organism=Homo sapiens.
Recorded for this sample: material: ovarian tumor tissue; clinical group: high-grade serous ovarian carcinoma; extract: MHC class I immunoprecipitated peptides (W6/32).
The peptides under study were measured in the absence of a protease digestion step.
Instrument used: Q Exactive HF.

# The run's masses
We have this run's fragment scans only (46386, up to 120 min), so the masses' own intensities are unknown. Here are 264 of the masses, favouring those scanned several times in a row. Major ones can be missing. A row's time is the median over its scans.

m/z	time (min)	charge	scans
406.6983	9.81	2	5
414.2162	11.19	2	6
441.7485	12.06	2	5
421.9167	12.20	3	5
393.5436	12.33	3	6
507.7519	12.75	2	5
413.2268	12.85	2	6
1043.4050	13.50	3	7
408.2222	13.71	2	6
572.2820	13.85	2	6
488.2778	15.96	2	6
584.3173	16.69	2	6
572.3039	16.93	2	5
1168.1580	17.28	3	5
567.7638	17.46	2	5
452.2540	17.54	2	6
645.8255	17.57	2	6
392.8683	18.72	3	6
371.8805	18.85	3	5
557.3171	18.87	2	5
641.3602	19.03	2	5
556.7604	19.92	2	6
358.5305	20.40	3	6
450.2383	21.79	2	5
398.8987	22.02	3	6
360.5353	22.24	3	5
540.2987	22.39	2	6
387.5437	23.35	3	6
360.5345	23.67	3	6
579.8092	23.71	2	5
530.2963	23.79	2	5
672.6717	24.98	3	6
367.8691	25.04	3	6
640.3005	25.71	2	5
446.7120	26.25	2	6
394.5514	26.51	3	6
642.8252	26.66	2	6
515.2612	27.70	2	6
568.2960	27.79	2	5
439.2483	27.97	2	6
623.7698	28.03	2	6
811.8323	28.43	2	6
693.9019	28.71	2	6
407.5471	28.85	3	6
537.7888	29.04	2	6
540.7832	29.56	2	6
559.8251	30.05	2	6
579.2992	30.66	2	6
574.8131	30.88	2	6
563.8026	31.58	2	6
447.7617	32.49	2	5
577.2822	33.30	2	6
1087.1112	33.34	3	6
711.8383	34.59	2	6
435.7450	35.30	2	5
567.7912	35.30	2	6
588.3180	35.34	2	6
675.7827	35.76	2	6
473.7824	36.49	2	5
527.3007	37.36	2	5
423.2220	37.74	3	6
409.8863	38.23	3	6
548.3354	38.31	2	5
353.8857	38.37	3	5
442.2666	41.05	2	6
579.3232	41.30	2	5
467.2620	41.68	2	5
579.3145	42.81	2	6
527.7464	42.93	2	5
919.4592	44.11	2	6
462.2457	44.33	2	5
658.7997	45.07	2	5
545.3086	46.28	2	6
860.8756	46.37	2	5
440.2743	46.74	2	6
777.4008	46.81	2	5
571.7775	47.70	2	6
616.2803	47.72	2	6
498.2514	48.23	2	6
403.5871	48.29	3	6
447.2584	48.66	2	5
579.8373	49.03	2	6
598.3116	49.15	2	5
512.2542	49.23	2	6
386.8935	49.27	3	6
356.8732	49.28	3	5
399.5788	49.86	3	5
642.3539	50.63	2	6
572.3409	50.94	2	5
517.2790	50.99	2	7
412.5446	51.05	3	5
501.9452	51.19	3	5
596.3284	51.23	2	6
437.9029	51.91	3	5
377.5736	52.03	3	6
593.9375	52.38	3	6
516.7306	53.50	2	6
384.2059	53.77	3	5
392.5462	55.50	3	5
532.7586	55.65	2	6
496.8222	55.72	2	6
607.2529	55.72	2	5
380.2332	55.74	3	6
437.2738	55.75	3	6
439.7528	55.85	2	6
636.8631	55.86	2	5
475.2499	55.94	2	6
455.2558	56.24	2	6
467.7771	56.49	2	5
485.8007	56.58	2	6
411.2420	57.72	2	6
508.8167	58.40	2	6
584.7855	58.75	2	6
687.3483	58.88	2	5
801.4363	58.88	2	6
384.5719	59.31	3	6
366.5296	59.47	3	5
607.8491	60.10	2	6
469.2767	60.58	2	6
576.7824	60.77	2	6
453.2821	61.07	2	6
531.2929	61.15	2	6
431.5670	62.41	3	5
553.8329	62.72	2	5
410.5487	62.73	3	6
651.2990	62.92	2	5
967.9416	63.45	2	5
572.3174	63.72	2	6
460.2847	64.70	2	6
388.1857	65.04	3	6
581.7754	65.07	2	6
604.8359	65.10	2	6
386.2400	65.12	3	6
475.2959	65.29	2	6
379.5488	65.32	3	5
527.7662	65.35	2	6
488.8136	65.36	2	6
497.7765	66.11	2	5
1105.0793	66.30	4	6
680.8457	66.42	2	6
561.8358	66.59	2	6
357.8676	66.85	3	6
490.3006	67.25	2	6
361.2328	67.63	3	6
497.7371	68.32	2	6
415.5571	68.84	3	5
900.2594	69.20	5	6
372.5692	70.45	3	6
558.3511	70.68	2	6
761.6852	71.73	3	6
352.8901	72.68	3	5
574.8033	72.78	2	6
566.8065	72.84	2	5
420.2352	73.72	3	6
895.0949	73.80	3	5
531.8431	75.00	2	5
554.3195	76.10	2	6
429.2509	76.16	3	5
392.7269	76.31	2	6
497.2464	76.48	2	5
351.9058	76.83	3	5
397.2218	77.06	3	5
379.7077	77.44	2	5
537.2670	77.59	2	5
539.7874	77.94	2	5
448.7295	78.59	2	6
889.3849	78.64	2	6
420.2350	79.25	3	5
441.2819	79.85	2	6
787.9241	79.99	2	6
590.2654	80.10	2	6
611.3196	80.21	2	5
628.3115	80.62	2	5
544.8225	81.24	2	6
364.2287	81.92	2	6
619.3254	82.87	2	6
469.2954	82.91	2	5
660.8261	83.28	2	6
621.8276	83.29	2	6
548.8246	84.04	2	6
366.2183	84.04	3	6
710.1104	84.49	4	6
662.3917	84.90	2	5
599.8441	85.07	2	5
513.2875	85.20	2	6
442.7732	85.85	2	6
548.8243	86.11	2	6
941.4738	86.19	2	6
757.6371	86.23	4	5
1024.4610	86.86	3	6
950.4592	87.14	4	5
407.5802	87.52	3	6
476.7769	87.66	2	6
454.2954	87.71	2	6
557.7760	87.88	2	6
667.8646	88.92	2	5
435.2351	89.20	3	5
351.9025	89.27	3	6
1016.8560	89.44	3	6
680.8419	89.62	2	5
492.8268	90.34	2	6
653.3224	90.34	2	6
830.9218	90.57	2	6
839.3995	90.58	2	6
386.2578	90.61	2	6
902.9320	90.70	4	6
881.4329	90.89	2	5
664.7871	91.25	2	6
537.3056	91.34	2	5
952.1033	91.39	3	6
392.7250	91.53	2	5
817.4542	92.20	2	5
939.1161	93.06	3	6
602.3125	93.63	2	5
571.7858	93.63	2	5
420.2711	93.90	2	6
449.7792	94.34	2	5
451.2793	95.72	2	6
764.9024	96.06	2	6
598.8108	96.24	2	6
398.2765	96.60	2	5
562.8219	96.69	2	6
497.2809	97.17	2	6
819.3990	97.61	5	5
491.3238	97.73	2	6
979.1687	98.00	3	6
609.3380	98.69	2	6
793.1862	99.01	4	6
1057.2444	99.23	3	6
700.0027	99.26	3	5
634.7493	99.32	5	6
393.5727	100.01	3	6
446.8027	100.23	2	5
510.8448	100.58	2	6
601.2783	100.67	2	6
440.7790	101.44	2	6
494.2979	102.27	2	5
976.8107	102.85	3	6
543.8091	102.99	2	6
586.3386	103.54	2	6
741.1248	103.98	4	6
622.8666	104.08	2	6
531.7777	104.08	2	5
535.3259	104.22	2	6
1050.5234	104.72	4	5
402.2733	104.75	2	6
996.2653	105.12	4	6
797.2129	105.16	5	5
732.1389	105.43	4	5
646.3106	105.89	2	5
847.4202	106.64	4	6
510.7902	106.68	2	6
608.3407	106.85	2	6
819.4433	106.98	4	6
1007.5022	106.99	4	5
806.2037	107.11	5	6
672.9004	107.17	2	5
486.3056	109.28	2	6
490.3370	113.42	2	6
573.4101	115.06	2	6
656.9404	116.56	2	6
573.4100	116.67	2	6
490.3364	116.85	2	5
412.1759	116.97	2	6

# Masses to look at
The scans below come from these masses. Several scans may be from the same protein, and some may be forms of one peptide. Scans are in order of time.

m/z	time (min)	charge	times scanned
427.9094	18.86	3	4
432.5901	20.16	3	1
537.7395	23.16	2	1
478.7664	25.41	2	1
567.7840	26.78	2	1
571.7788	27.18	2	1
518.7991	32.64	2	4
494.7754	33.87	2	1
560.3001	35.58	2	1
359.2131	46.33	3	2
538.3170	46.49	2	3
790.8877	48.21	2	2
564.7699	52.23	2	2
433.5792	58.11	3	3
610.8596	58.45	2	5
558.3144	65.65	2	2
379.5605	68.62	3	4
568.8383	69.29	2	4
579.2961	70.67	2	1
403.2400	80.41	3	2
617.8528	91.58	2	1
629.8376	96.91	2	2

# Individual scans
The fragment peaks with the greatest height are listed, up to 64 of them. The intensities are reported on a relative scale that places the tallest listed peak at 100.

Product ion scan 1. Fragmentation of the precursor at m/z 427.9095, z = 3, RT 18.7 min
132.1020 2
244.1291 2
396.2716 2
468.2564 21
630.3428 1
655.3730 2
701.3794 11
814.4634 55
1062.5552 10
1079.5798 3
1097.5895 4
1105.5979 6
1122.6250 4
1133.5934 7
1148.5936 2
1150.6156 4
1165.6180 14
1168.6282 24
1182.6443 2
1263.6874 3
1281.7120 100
Peak identities: 132.1020 y1 | 814.4634 y8 | 1182.6443 y11 | 468.2564 b4 | 1079.5798 b10 | 1150.6156 b11 | 1165.6180 y11-NH3 | 1062.5552 b10-NH3 | 1133.5934 b11-NH3 | 1122.6250 a11 | 1281.7120 parent
Peptide matches:
#1 VPRDGRRAGNAL [probable]

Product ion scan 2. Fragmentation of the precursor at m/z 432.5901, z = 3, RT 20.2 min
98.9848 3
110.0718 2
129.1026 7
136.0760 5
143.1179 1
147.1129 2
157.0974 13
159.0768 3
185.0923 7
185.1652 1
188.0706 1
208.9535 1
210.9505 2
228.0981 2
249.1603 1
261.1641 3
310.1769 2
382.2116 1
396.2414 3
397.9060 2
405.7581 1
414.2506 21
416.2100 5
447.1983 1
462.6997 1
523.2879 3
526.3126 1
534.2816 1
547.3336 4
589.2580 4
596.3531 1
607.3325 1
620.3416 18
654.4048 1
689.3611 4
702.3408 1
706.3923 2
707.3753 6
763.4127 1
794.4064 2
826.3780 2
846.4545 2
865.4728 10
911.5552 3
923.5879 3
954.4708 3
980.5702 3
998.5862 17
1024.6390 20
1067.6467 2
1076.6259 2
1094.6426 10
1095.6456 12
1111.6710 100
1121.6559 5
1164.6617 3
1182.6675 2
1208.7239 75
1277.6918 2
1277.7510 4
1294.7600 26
Peak identities: 526.3126 y4 | 654.4048 y5 | 405.7581 y6²⁺ | 923.5879 y7 | 1024.6390 y8 | 1111.6710 y9 | 1208.7239 y10 | 185.0923 b2 | 1164.6617 b10 | 1094.6426 y9-NH3 | 547.3336 y9-H2O²⁺ | 596.3531 y10-NH3²⁺ | 157.0974 a2 | 110.0718 imm. H | 1095.6456 y9-NH3 13C
Peptide matches:
#1 SPSTLRKHTRL [confident]

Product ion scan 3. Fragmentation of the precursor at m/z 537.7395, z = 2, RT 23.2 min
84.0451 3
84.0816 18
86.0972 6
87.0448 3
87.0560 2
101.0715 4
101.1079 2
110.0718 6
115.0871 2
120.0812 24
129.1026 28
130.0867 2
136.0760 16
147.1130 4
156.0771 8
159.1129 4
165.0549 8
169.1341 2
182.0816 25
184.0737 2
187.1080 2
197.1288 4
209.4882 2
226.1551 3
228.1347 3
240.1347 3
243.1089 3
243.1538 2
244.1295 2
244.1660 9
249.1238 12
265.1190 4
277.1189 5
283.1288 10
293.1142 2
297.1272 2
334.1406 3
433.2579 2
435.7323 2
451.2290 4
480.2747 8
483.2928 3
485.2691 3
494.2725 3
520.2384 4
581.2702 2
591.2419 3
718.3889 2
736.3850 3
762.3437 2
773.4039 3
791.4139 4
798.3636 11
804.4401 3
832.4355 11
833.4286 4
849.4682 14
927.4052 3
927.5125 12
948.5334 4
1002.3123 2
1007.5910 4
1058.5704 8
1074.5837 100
Peak identities: 182.0816 y1 | 283.1288 y2 | 798.3636 y7 | 927.4052 y8 | 277.1189 b2 | 520.2384 b4 | 265.1190 y2-H2O | 249.1238 a2 | 84.0451 imm. E-H2O | 84.0816 imm. K-NH3 | 101.0715 imm. Q | 101.1079 imm. K | 120.0812 imm. F | 136.0760 imm. Y
Peptide matches:
#1 FEKDQGSTY [confident]

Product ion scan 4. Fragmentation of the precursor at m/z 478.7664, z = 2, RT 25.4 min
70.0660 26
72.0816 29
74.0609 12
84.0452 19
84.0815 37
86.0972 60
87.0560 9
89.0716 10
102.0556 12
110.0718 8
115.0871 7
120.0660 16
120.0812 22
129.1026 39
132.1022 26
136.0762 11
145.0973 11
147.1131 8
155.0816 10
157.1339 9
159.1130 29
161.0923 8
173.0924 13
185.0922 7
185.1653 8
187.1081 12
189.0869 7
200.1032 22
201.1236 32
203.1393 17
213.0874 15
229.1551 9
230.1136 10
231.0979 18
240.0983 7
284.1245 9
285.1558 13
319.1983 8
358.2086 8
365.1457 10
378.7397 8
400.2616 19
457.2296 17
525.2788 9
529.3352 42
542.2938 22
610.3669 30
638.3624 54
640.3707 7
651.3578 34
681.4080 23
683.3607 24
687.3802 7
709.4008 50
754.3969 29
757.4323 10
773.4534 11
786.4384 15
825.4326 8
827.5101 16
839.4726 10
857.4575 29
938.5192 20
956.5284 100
Peak identities: 132.1022 y1 | 203.1393 y2 | 757.4323 y7 | 200.1032 b2 | 683.3607 b6 | 754.3969 b7 | 825.4326 b8 | 956.5284 parent | 84.0452 imm. Q-NH3 | 86.0972 imm. L/I
Peptide matches:
#1 AQQRAQAAL [possible]

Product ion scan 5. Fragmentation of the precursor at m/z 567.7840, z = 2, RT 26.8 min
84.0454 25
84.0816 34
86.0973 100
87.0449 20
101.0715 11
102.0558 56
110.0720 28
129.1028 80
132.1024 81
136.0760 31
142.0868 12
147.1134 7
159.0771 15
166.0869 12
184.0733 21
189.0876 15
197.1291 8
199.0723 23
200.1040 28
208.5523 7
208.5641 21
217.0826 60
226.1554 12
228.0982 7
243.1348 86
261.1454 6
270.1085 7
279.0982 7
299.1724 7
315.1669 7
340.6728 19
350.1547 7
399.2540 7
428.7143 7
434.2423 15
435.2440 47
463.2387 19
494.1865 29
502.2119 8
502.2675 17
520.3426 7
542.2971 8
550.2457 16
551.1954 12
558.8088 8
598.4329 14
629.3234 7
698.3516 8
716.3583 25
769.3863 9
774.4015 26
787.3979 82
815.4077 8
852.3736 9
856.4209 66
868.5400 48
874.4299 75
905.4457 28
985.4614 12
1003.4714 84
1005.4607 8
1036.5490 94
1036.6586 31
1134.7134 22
Peak identities: 132.1024 y1 | 261.1454 y2 | 226.1554 b2 | 542.2971 b5 | 629.3234 b6 | 315.1669 b6²⁺ | 716.3583 b7 | 787.3979 b8 | 874.4299 b9 | 1003.4714 b10 | 243.1348 y2-H2O | 698.3516 b7-H2O | 769.3863 b8-H2O | 856.4209 b9-H2O | 428.7143 b9-H2O²⁺ | 985.4614 b10-H2O | 84.0454 imm. E-H2O | 84.0816 imm. K-NH3 | 86.0973 imm. L/I | 101.0715 imm. Q | 102.0558 imm. E
Peptide matches:
#1 KPSTQSSASEL [confident]

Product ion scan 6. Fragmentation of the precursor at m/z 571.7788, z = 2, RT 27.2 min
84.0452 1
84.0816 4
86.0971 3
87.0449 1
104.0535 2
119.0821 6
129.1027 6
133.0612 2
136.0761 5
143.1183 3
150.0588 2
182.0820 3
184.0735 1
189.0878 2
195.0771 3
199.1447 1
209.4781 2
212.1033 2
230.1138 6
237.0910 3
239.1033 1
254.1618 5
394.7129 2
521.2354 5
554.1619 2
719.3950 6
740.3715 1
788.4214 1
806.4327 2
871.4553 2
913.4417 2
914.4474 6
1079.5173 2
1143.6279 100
Peak identities: 182.0820 y1 | 521.2354 y4 | 913.4417 y7 | 230.1138 b2 | 212.1033 b2-H2O | 84.0452 imm. Q-NH3 | 84.0816 imm. K-NH3 | 136.0761 imm. Y
Peptide matches:
#1 TQYTKPNQY [probable]

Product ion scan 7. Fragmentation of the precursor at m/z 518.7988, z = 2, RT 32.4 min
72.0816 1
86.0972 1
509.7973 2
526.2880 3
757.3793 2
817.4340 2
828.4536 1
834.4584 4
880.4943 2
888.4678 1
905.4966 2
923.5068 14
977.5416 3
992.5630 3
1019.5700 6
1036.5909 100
Peak identities: 526.2880 y5 | 880.4943 y8 | 834.4584 b7 | 905.4966 b8 | 817.4340 b7-NH3 | 888.4678 b8-NH3 | 509.7973 parent-H2O²⁺ | 1036.5909 parent | 86.0972 imm. L/I
Peptide matches:
#1 RPRTPPEAI [probable]

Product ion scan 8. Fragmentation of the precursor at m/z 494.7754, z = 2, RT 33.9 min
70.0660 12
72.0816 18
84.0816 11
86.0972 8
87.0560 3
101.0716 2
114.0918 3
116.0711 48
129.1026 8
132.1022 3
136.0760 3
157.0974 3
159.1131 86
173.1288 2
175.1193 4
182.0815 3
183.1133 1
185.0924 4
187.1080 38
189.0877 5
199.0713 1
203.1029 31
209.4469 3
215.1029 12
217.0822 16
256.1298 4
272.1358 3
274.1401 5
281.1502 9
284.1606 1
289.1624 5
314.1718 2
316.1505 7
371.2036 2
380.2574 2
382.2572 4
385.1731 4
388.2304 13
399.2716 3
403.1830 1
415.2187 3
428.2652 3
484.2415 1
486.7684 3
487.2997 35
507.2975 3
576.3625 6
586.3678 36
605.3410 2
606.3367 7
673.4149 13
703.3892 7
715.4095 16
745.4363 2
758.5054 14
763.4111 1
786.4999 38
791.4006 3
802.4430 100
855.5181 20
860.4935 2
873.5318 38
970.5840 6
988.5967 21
Peak identities: 175.1193 y1 | 289.1624 y2 | 388.2304 y3 | 487.2997 y4 | 586.3678 y5 | 715.4095 y6 | 802.4430 y7 | 187.1080 b2 | 274.1401 b3 | 403.1830 b4 | 272.1358 y2-NH3 | 371.2036 y3-NH3 | 256.1298 b3-H2O | 385.1731 b4-H2O | 484.2415 b5-H2O | 159.1131 a2 | 189.0877 int SE-CO | 199.0713 int SE-H2O | 217.0822 int SE | 316.1505 int VSE | 415.2187 int VSEV | 72.0816 imm. V | 87.0560 imm. N
Peptide matches:
#1 SVSEVVVNR [confident]
Looks chimeric with: KPRPPPLSP, 2+, precursor 494.80. Ions: 116.0711 y1 | 203.1029 y2 | 382.2572 b3 | 576.3625 b5 | 673.4149 b6 | 786.4999 b7 | 873.5318 b8

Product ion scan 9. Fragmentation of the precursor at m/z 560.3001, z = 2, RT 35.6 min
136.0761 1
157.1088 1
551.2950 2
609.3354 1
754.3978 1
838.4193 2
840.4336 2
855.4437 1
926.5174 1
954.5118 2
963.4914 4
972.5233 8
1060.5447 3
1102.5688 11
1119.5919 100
Peak identities: 609.3354 y5 | 963.4914 y8 | 754.3978 b6 | 855.4437 b7 | 954.5118 b8 | 838.4193 b7-NH3 | 926.5174 a8 | 551.2950 parent-H2O²⁺ | 1119.5919 parent
Peptide matches:
#1 RPQESRTVF [probable]

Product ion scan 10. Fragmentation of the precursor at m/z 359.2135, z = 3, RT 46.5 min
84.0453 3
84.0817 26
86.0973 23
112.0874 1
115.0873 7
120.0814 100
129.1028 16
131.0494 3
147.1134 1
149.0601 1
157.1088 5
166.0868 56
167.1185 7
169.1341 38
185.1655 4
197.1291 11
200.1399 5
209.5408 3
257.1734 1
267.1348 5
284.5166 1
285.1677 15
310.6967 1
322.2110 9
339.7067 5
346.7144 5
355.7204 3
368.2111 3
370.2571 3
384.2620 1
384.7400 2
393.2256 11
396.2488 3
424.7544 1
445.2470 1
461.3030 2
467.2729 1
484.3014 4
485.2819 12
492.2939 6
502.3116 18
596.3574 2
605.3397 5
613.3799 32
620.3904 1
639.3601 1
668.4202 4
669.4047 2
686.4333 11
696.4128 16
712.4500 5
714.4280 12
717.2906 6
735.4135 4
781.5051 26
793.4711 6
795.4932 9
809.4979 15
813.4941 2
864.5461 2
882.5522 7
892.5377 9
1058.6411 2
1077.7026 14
Peak identities: 166.0868 y1 | 267.1348 y2 | 285.1677 b2 | 485.2819 b4 | 613.3799 b5 | 355.7204 b6²⁺ | 809.4979 b7 | 445.2470 y4-H2O | 467.2729 b4-H2O | 596.3574 b5-NH3 | 346.7144 b6-H2O²⁺ | 396.2488 b7-H2O²⁺ | 892.5377 b8-H2O | 257.1734 a2 | 370.2571 a3 | 781.5051 a7 | 169.1341 int PV-CO | 197.1291 int PV | 84.0453 imm. Q-NH3 | 84.0817 imm. K-NH3 | 86.0973 imm. L/I | 112.0874 imm. R-NH3 | 120.0814 imm. F
Peptide matches:
#1 RQLSKPVTF [confident]

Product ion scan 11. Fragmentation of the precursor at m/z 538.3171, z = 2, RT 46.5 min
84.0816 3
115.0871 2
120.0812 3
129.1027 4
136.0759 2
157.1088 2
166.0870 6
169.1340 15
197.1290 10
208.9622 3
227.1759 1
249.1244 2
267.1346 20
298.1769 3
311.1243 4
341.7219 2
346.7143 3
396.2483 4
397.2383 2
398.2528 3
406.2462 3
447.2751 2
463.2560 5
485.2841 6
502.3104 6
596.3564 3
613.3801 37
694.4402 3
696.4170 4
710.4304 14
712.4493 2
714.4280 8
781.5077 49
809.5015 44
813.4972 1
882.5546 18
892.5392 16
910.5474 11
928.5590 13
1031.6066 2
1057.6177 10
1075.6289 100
The same neutral mass as scan 10, in a different charge state and at about the same time. Recurring here: that scan's b4, b5, b7, y1 and y2.
Peak identities: 166.0870 y1 | 267.1346 y2 | 463.2560 y4 | 398.2528 b3 | 485.2841 b4 | 613.3801 b5 | 710.4304 b6 | 809.5015 b7 | 910.5474 b8 | 249.1244 y2-H2O | 596.3564 b5-NH3 | 346.7143 b6-H2O²⁺ | 396.2483 b7-H2O²⁺ | 892.5392 b8-H2O | 781.5077 a7 | 882.5546 a8 | 1075.6289 parent | 298.1769 int PVT | 84.0816 imm. K-NH3 | 120.0812 imm. F
Peptide matches:
#1 RQLSKPVTF [confident]

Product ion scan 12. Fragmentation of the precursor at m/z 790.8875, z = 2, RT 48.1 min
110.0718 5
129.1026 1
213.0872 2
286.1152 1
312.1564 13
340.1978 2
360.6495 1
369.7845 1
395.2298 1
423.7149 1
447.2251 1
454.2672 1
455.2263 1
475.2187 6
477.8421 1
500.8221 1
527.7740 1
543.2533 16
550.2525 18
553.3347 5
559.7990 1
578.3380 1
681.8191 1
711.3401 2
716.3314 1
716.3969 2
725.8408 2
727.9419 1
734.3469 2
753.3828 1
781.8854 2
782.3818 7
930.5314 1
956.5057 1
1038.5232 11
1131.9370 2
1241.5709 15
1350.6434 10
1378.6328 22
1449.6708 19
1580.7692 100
Peak identities: 340.1978 y3 | 455.2263 y4 | 1038.5232 y10 | 543.2533 b5 | 753.3828 b7 | 1241.5709 b12 | 1378.6328 b13 | 1449.6708 b14 | 716.3314 b14-H2O²⁺ | 1350.6434 a13 | 781.8854 parent-H2O²⁺ | 782.3818 parent-NH3²⁺ | 1580.7692 parent | 110.0718 imm. H
Peptide matches:
#1 SPRSDPLGSTQDHAL [probable]

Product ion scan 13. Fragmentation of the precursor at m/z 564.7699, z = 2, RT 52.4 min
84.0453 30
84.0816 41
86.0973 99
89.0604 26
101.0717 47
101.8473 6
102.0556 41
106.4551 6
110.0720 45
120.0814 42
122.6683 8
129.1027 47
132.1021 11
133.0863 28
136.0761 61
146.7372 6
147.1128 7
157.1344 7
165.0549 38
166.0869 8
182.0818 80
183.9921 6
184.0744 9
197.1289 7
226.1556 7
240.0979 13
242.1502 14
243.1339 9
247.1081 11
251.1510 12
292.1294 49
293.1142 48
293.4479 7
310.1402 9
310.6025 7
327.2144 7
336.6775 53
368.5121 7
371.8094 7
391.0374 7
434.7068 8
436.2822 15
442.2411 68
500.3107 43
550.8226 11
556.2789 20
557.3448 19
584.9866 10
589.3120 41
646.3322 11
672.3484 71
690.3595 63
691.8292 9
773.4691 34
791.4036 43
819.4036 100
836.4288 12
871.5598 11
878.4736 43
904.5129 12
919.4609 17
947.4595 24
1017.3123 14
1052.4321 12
Peak identities: 182.0818 y1 | 310.1402 y2 | 327.2144 b3 | 442.2411 b4 | 589.3120 b5 | 690.3595 b6 | 819.4036 b7 | 947.4595 b8 | 292.1294 y2-H2O | 293.1142 y2-NH3 | 672.3484 b6-H2O | 336.6775 b6-H2O²⁺ | 791.4036 a7 | 919.4609 a8 | 84.0453 imm. E-H2O | 101.0717 imm. Q | 102.0556 imm. E | 120.0814 imm. F | 136.0761 imm. Y
Peptide matches:
#1 RVADFTEQY [confident]

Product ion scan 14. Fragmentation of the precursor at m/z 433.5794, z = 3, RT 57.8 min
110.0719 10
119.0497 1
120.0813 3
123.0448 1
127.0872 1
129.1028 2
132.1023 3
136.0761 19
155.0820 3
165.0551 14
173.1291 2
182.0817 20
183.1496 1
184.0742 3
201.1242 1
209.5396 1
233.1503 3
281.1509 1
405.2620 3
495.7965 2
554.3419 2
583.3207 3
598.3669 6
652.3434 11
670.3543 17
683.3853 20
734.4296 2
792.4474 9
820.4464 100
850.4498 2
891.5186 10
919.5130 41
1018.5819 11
Peak identities: 182.0817 y1 | 281.1509 y2 | 554.3419 b5 | 683.3853 b6 | 820.4464 b7 | 919.5130 b8 | 1018.5819 b9 | 792.4474 a7 | 891.5186 a8 | 110.0719 imm. H | 136.0761 imm. Y
Peptide matches:
#1 RQIGVEHVVVY [confident]

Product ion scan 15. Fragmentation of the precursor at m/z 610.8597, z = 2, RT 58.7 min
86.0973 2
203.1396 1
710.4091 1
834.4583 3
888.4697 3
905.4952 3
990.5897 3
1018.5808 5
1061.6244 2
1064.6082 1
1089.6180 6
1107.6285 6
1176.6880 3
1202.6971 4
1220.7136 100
Relative to scan 7, this peptide measures about 184.12 Da heavier. Shared peaks include scan 7's b7 and b8. Shifted by that mass: scan 7's y5 to 710.4091 (y7 here), y8 to 1064.6082 (y10 here).
Peak identities: 203.1396 y2 | 710.4091 y7 | 1064.6082 y10 | 834.4583 b7 | 905.4952 b8 | 1018.5808 b9 | 1089.6180 b10 | 888.4697 b8-NH3 | 990.5897 a9 | 1061.6244 a10 | 1220.7136 parent | 86.0973 imm. L/I
Peptide matches:
#1 RPRTPPEAIAL [confident]

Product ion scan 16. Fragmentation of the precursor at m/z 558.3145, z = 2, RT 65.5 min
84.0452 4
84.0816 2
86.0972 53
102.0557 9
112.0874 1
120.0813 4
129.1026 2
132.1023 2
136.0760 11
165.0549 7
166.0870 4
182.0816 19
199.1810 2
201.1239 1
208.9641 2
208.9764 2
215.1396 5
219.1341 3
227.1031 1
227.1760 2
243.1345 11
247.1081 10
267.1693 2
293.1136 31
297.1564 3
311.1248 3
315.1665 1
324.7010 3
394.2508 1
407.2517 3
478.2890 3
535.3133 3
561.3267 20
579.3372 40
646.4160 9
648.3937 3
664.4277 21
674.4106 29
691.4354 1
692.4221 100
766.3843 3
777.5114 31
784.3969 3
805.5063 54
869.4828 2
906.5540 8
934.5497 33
Peak identities: 182.0816 y1 | 311.1248 y2 | 407.2517 b3 | 478.2890 b4 | 579.3372 b5 | 692.4221 b6 | 805.5063 b7 | 934.5497 b8 | 293.1136 y2-H2O | 561.3267 b5-H2O | 674.4106 b6-H2O | 394.2508 b7-H2O²⁺ | 664.4277 a6 | 777.5114 a7 | 906.5540 a8 | 199.1810 int LL-CO | 215.1396 int TL | 227.1760 int LL | 243.1345 int LE | 84.0452 imm. E-H2O | 86.0972 imm. L/I | 102.0557 imm. E | 112.0874 imm. R-NH3 | 136.0760 imm. Y
Peptide matches:
#1 RIHATLLEY [confident]

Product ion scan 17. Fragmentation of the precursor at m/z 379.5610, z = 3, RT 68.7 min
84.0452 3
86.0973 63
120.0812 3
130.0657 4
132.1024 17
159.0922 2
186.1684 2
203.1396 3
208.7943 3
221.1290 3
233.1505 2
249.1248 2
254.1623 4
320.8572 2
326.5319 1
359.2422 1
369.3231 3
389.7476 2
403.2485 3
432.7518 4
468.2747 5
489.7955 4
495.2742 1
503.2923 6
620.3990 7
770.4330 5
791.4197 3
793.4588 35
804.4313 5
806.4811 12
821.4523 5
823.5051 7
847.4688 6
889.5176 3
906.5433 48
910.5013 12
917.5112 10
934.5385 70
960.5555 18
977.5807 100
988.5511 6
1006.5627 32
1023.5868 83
Peak identities: 132.1024 y1 | 203.1396 y2 | 770.4330 y6 | 1023.5868 y8 | 620.3990 b5 | 806.4811 b6 | 934.5385 b7 | 503.2923 b8²⁺ | 1006.5627 y8-NH3 | 917.5112 b7-NH3 | 988.5511 b8-NH3 | 906.5433 a7 | 254.1623 int PR | 821.4523 int PRPRWQ | 84.0452 imm. Q-NH3 | 86.0973 imm. L/I | 159.0922 imm. W
Peptide matches:
#1 LPRPRWQAL [confident]

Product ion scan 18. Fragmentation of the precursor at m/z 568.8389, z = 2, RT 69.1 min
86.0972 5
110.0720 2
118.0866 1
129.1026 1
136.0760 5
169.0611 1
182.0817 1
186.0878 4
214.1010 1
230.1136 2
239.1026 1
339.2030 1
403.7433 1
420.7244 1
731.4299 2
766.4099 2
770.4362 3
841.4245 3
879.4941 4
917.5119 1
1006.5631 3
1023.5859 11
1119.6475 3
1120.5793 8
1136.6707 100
Peak identities: 770.4362 y6 | 1023.5859 y8 | 403.7433 b6²⁺ | 1006.5631 y8-NH3 | 917.5119 b7-NH3 | 1136.6707 parent | 86.0972 imm. L/I
Peptide matches:
#1 LPRPRWQAL [probable]

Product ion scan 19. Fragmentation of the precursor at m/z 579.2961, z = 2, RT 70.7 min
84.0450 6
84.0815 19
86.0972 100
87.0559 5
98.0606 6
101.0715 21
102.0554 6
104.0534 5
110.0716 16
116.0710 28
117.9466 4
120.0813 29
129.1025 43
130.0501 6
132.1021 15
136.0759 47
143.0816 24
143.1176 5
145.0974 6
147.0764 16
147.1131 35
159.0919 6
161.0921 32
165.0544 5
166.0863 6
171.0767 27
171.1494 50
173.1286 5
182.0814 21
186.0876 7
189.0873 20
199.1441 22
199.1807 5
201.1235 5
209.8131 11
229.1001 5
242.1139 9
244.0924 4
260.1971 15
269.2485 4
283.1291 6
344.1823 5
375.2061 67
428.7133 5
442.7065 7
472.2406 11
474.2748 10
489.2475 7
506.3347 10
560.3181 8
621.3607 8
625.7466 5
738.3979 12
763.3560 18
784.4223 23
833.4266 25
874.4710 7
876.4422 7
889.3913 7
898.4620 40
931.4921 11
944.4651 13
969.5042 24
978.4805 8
Peak identities: 147.1131 y1 | 260.1971 y2 | 506.3347 y4 | 621.3607 y5 | 784.4223 y6 | 898.4620 y7 | 969.5042 y8 | 189.0873 b2 | 129.1025 y1-H2O | 171.0767 b2-H2O | 242.1139 b3-H2O | 161.0921 a2 | 186.0876 int AN | 84.0815 imm. K-NH3 | 86.0972 imm. L/I | 87.0559 imm. N | 120.0813 imm. F | 136.0759 imm. Y
Peptide matches:
#1 STANYDFVLK [confident]

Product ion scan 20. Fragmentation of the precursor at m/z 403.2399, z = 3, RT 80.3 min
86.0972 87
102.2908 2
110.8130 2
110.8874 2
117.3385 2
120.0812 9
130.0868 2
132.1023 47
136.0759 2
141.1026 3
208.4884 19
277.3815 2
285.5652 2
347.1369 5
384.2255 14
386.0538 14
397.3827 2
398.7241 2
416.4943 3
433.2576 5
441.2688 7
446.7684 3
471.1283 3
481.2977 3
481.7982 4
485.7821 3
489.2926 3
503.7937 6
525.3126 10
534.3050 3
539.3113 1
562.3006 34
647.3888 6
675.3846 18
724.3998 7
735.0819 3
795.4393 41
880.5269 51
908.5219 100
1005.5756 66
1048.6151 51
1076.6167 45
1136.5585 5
Peak identities: 132.1023 y1 | 724.3998 b5 | 795.4393 b6 | 908.5219 b7 | 1005.5756 b8 | 1076.6167 b9 | 880.5269 a7 | 1048.6151 a9 | 86.0972 imm. L/I
Peptide matches:
#1 RPRWQALPAL [probable]

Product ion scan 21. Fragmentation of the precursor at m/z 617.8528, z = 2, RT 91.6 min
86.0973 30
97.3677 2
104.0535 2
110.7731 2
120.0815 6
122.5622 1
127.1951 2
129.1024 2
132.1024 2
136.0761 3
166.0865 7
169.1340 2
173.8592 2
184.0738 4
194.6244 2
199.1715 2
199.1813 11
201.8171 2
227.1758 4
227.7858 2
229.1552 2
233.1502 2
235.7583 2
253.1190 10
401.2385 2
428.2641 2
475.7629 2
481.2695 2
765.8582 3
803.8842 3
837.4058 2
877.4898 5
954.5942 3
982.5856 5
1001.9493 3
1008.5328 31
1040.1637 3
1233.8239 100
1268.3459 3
Peak identities: 166.0865 y1 | 253.1190 y2 | 877.4898 y7 | 1008.5328 y8 | 227.1758 b2 | 982.5856 b8 | 199.1813 a2 | 954.5942 a8 | 86.0973 imm. L/I | 104.0535 imm. M | 120.0815 imm. F
Peptide matches:
#1 LLMQQRLVSF [probable]

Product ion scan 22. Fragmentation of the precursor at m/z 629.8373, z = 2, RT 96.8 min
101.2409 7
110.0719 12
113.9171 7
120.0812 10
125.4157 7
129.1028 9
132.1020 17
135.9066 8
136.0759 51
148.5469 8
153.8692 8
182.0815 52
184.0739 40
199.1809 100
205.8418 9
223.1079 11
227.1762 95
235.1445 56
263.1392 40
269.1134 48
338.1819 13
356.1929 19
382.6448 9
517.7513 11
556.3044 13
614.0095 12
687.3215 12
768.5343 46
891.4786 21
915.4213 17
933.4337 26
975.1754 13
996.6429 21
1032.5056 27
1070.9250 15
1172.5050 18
Peak identities: no assignments
Peptide matches: no reliable match

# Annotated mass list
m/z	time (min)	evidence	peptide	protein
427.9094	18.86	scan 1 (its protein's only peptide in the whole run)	VPRDGRRAGNAL	TFPT (rests on one peptide)
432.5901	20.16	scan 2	SPSTLRKHTRL	BCLAF1
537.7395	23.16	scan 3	FEKDQGSTY	ZMYM4
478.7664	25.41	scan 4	AQQRAQAAL (only a guess)	LAMB2, if the peptide is right
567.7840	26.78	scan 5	KPSTQSSASEL	UBAP1
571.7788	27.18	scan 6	TQYTKPNQY	CENPN
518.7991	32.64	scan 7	RPRTPPEAI	GSK3B
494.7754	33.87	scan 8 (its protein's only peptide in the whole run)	SVSEVVVNR	POLRMT (rests on one peptide)
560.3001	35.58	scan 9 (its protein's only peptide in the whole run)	RPQESRTVF	CDC42BPA (rests on one peptide)
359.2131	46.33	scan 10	RQLSKPVTF	CYP4B1
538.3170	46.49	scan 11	RQLSKPVTF	CYP4B1
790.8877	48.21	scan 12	SPRSDPLGSTQDHAL	ZMYM4
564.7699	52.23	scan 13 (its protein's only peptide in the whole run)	RVADFTEQY	RBM4B (rests on one peptide)
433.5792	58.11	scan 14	RQIGVEHVVVY	TUFM
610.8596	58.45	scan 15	RPRTPPEAIAL	GSK3B
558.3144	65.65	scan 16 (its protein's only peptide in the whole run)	RIHATLLEY	CCDC93 (rests on one peptide)
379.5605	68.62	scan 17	LPRPRWQAL	DCAF8
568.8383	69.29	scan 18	LPRPRWQAL	DCAF8
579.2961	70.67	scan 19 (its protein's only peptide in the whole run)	STANYDFVLK	RALGDS (rests on one peptide)
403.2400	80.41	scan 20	RPRWQALPAL	DCAF8
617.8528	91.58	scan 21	LLMQQRLVSF	CYP4B1
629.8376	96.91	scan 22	unknown	-

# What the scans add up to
- Scans 3 and 12: 2 peptides of Zinc finger MYM-type protein 4 (ZMYM4, Q5VZL5). These scans cover residues 1082-1090 and 1241-1255 of its 1548 residues.
- Scans 7 and 15: 2 peptides of Glycogen synthase kinase-3 beta (GSK3B, P49841). These scans cover residues 306-316 of its 420 residues.
- Scans 10, 11 and 21: 2 peptides of Cytochrome P450 4B1 (CYP4B1, P13584). These scans cover residues 220-229 and 385-393 of its 511 residues.
- Scans 17, 18 and 20: 2 peptides of DDB1- and CUL4-associated factor 8 (DCAF8, Q5TAQ9). These scans cover residues 147-158 of its 597 residues.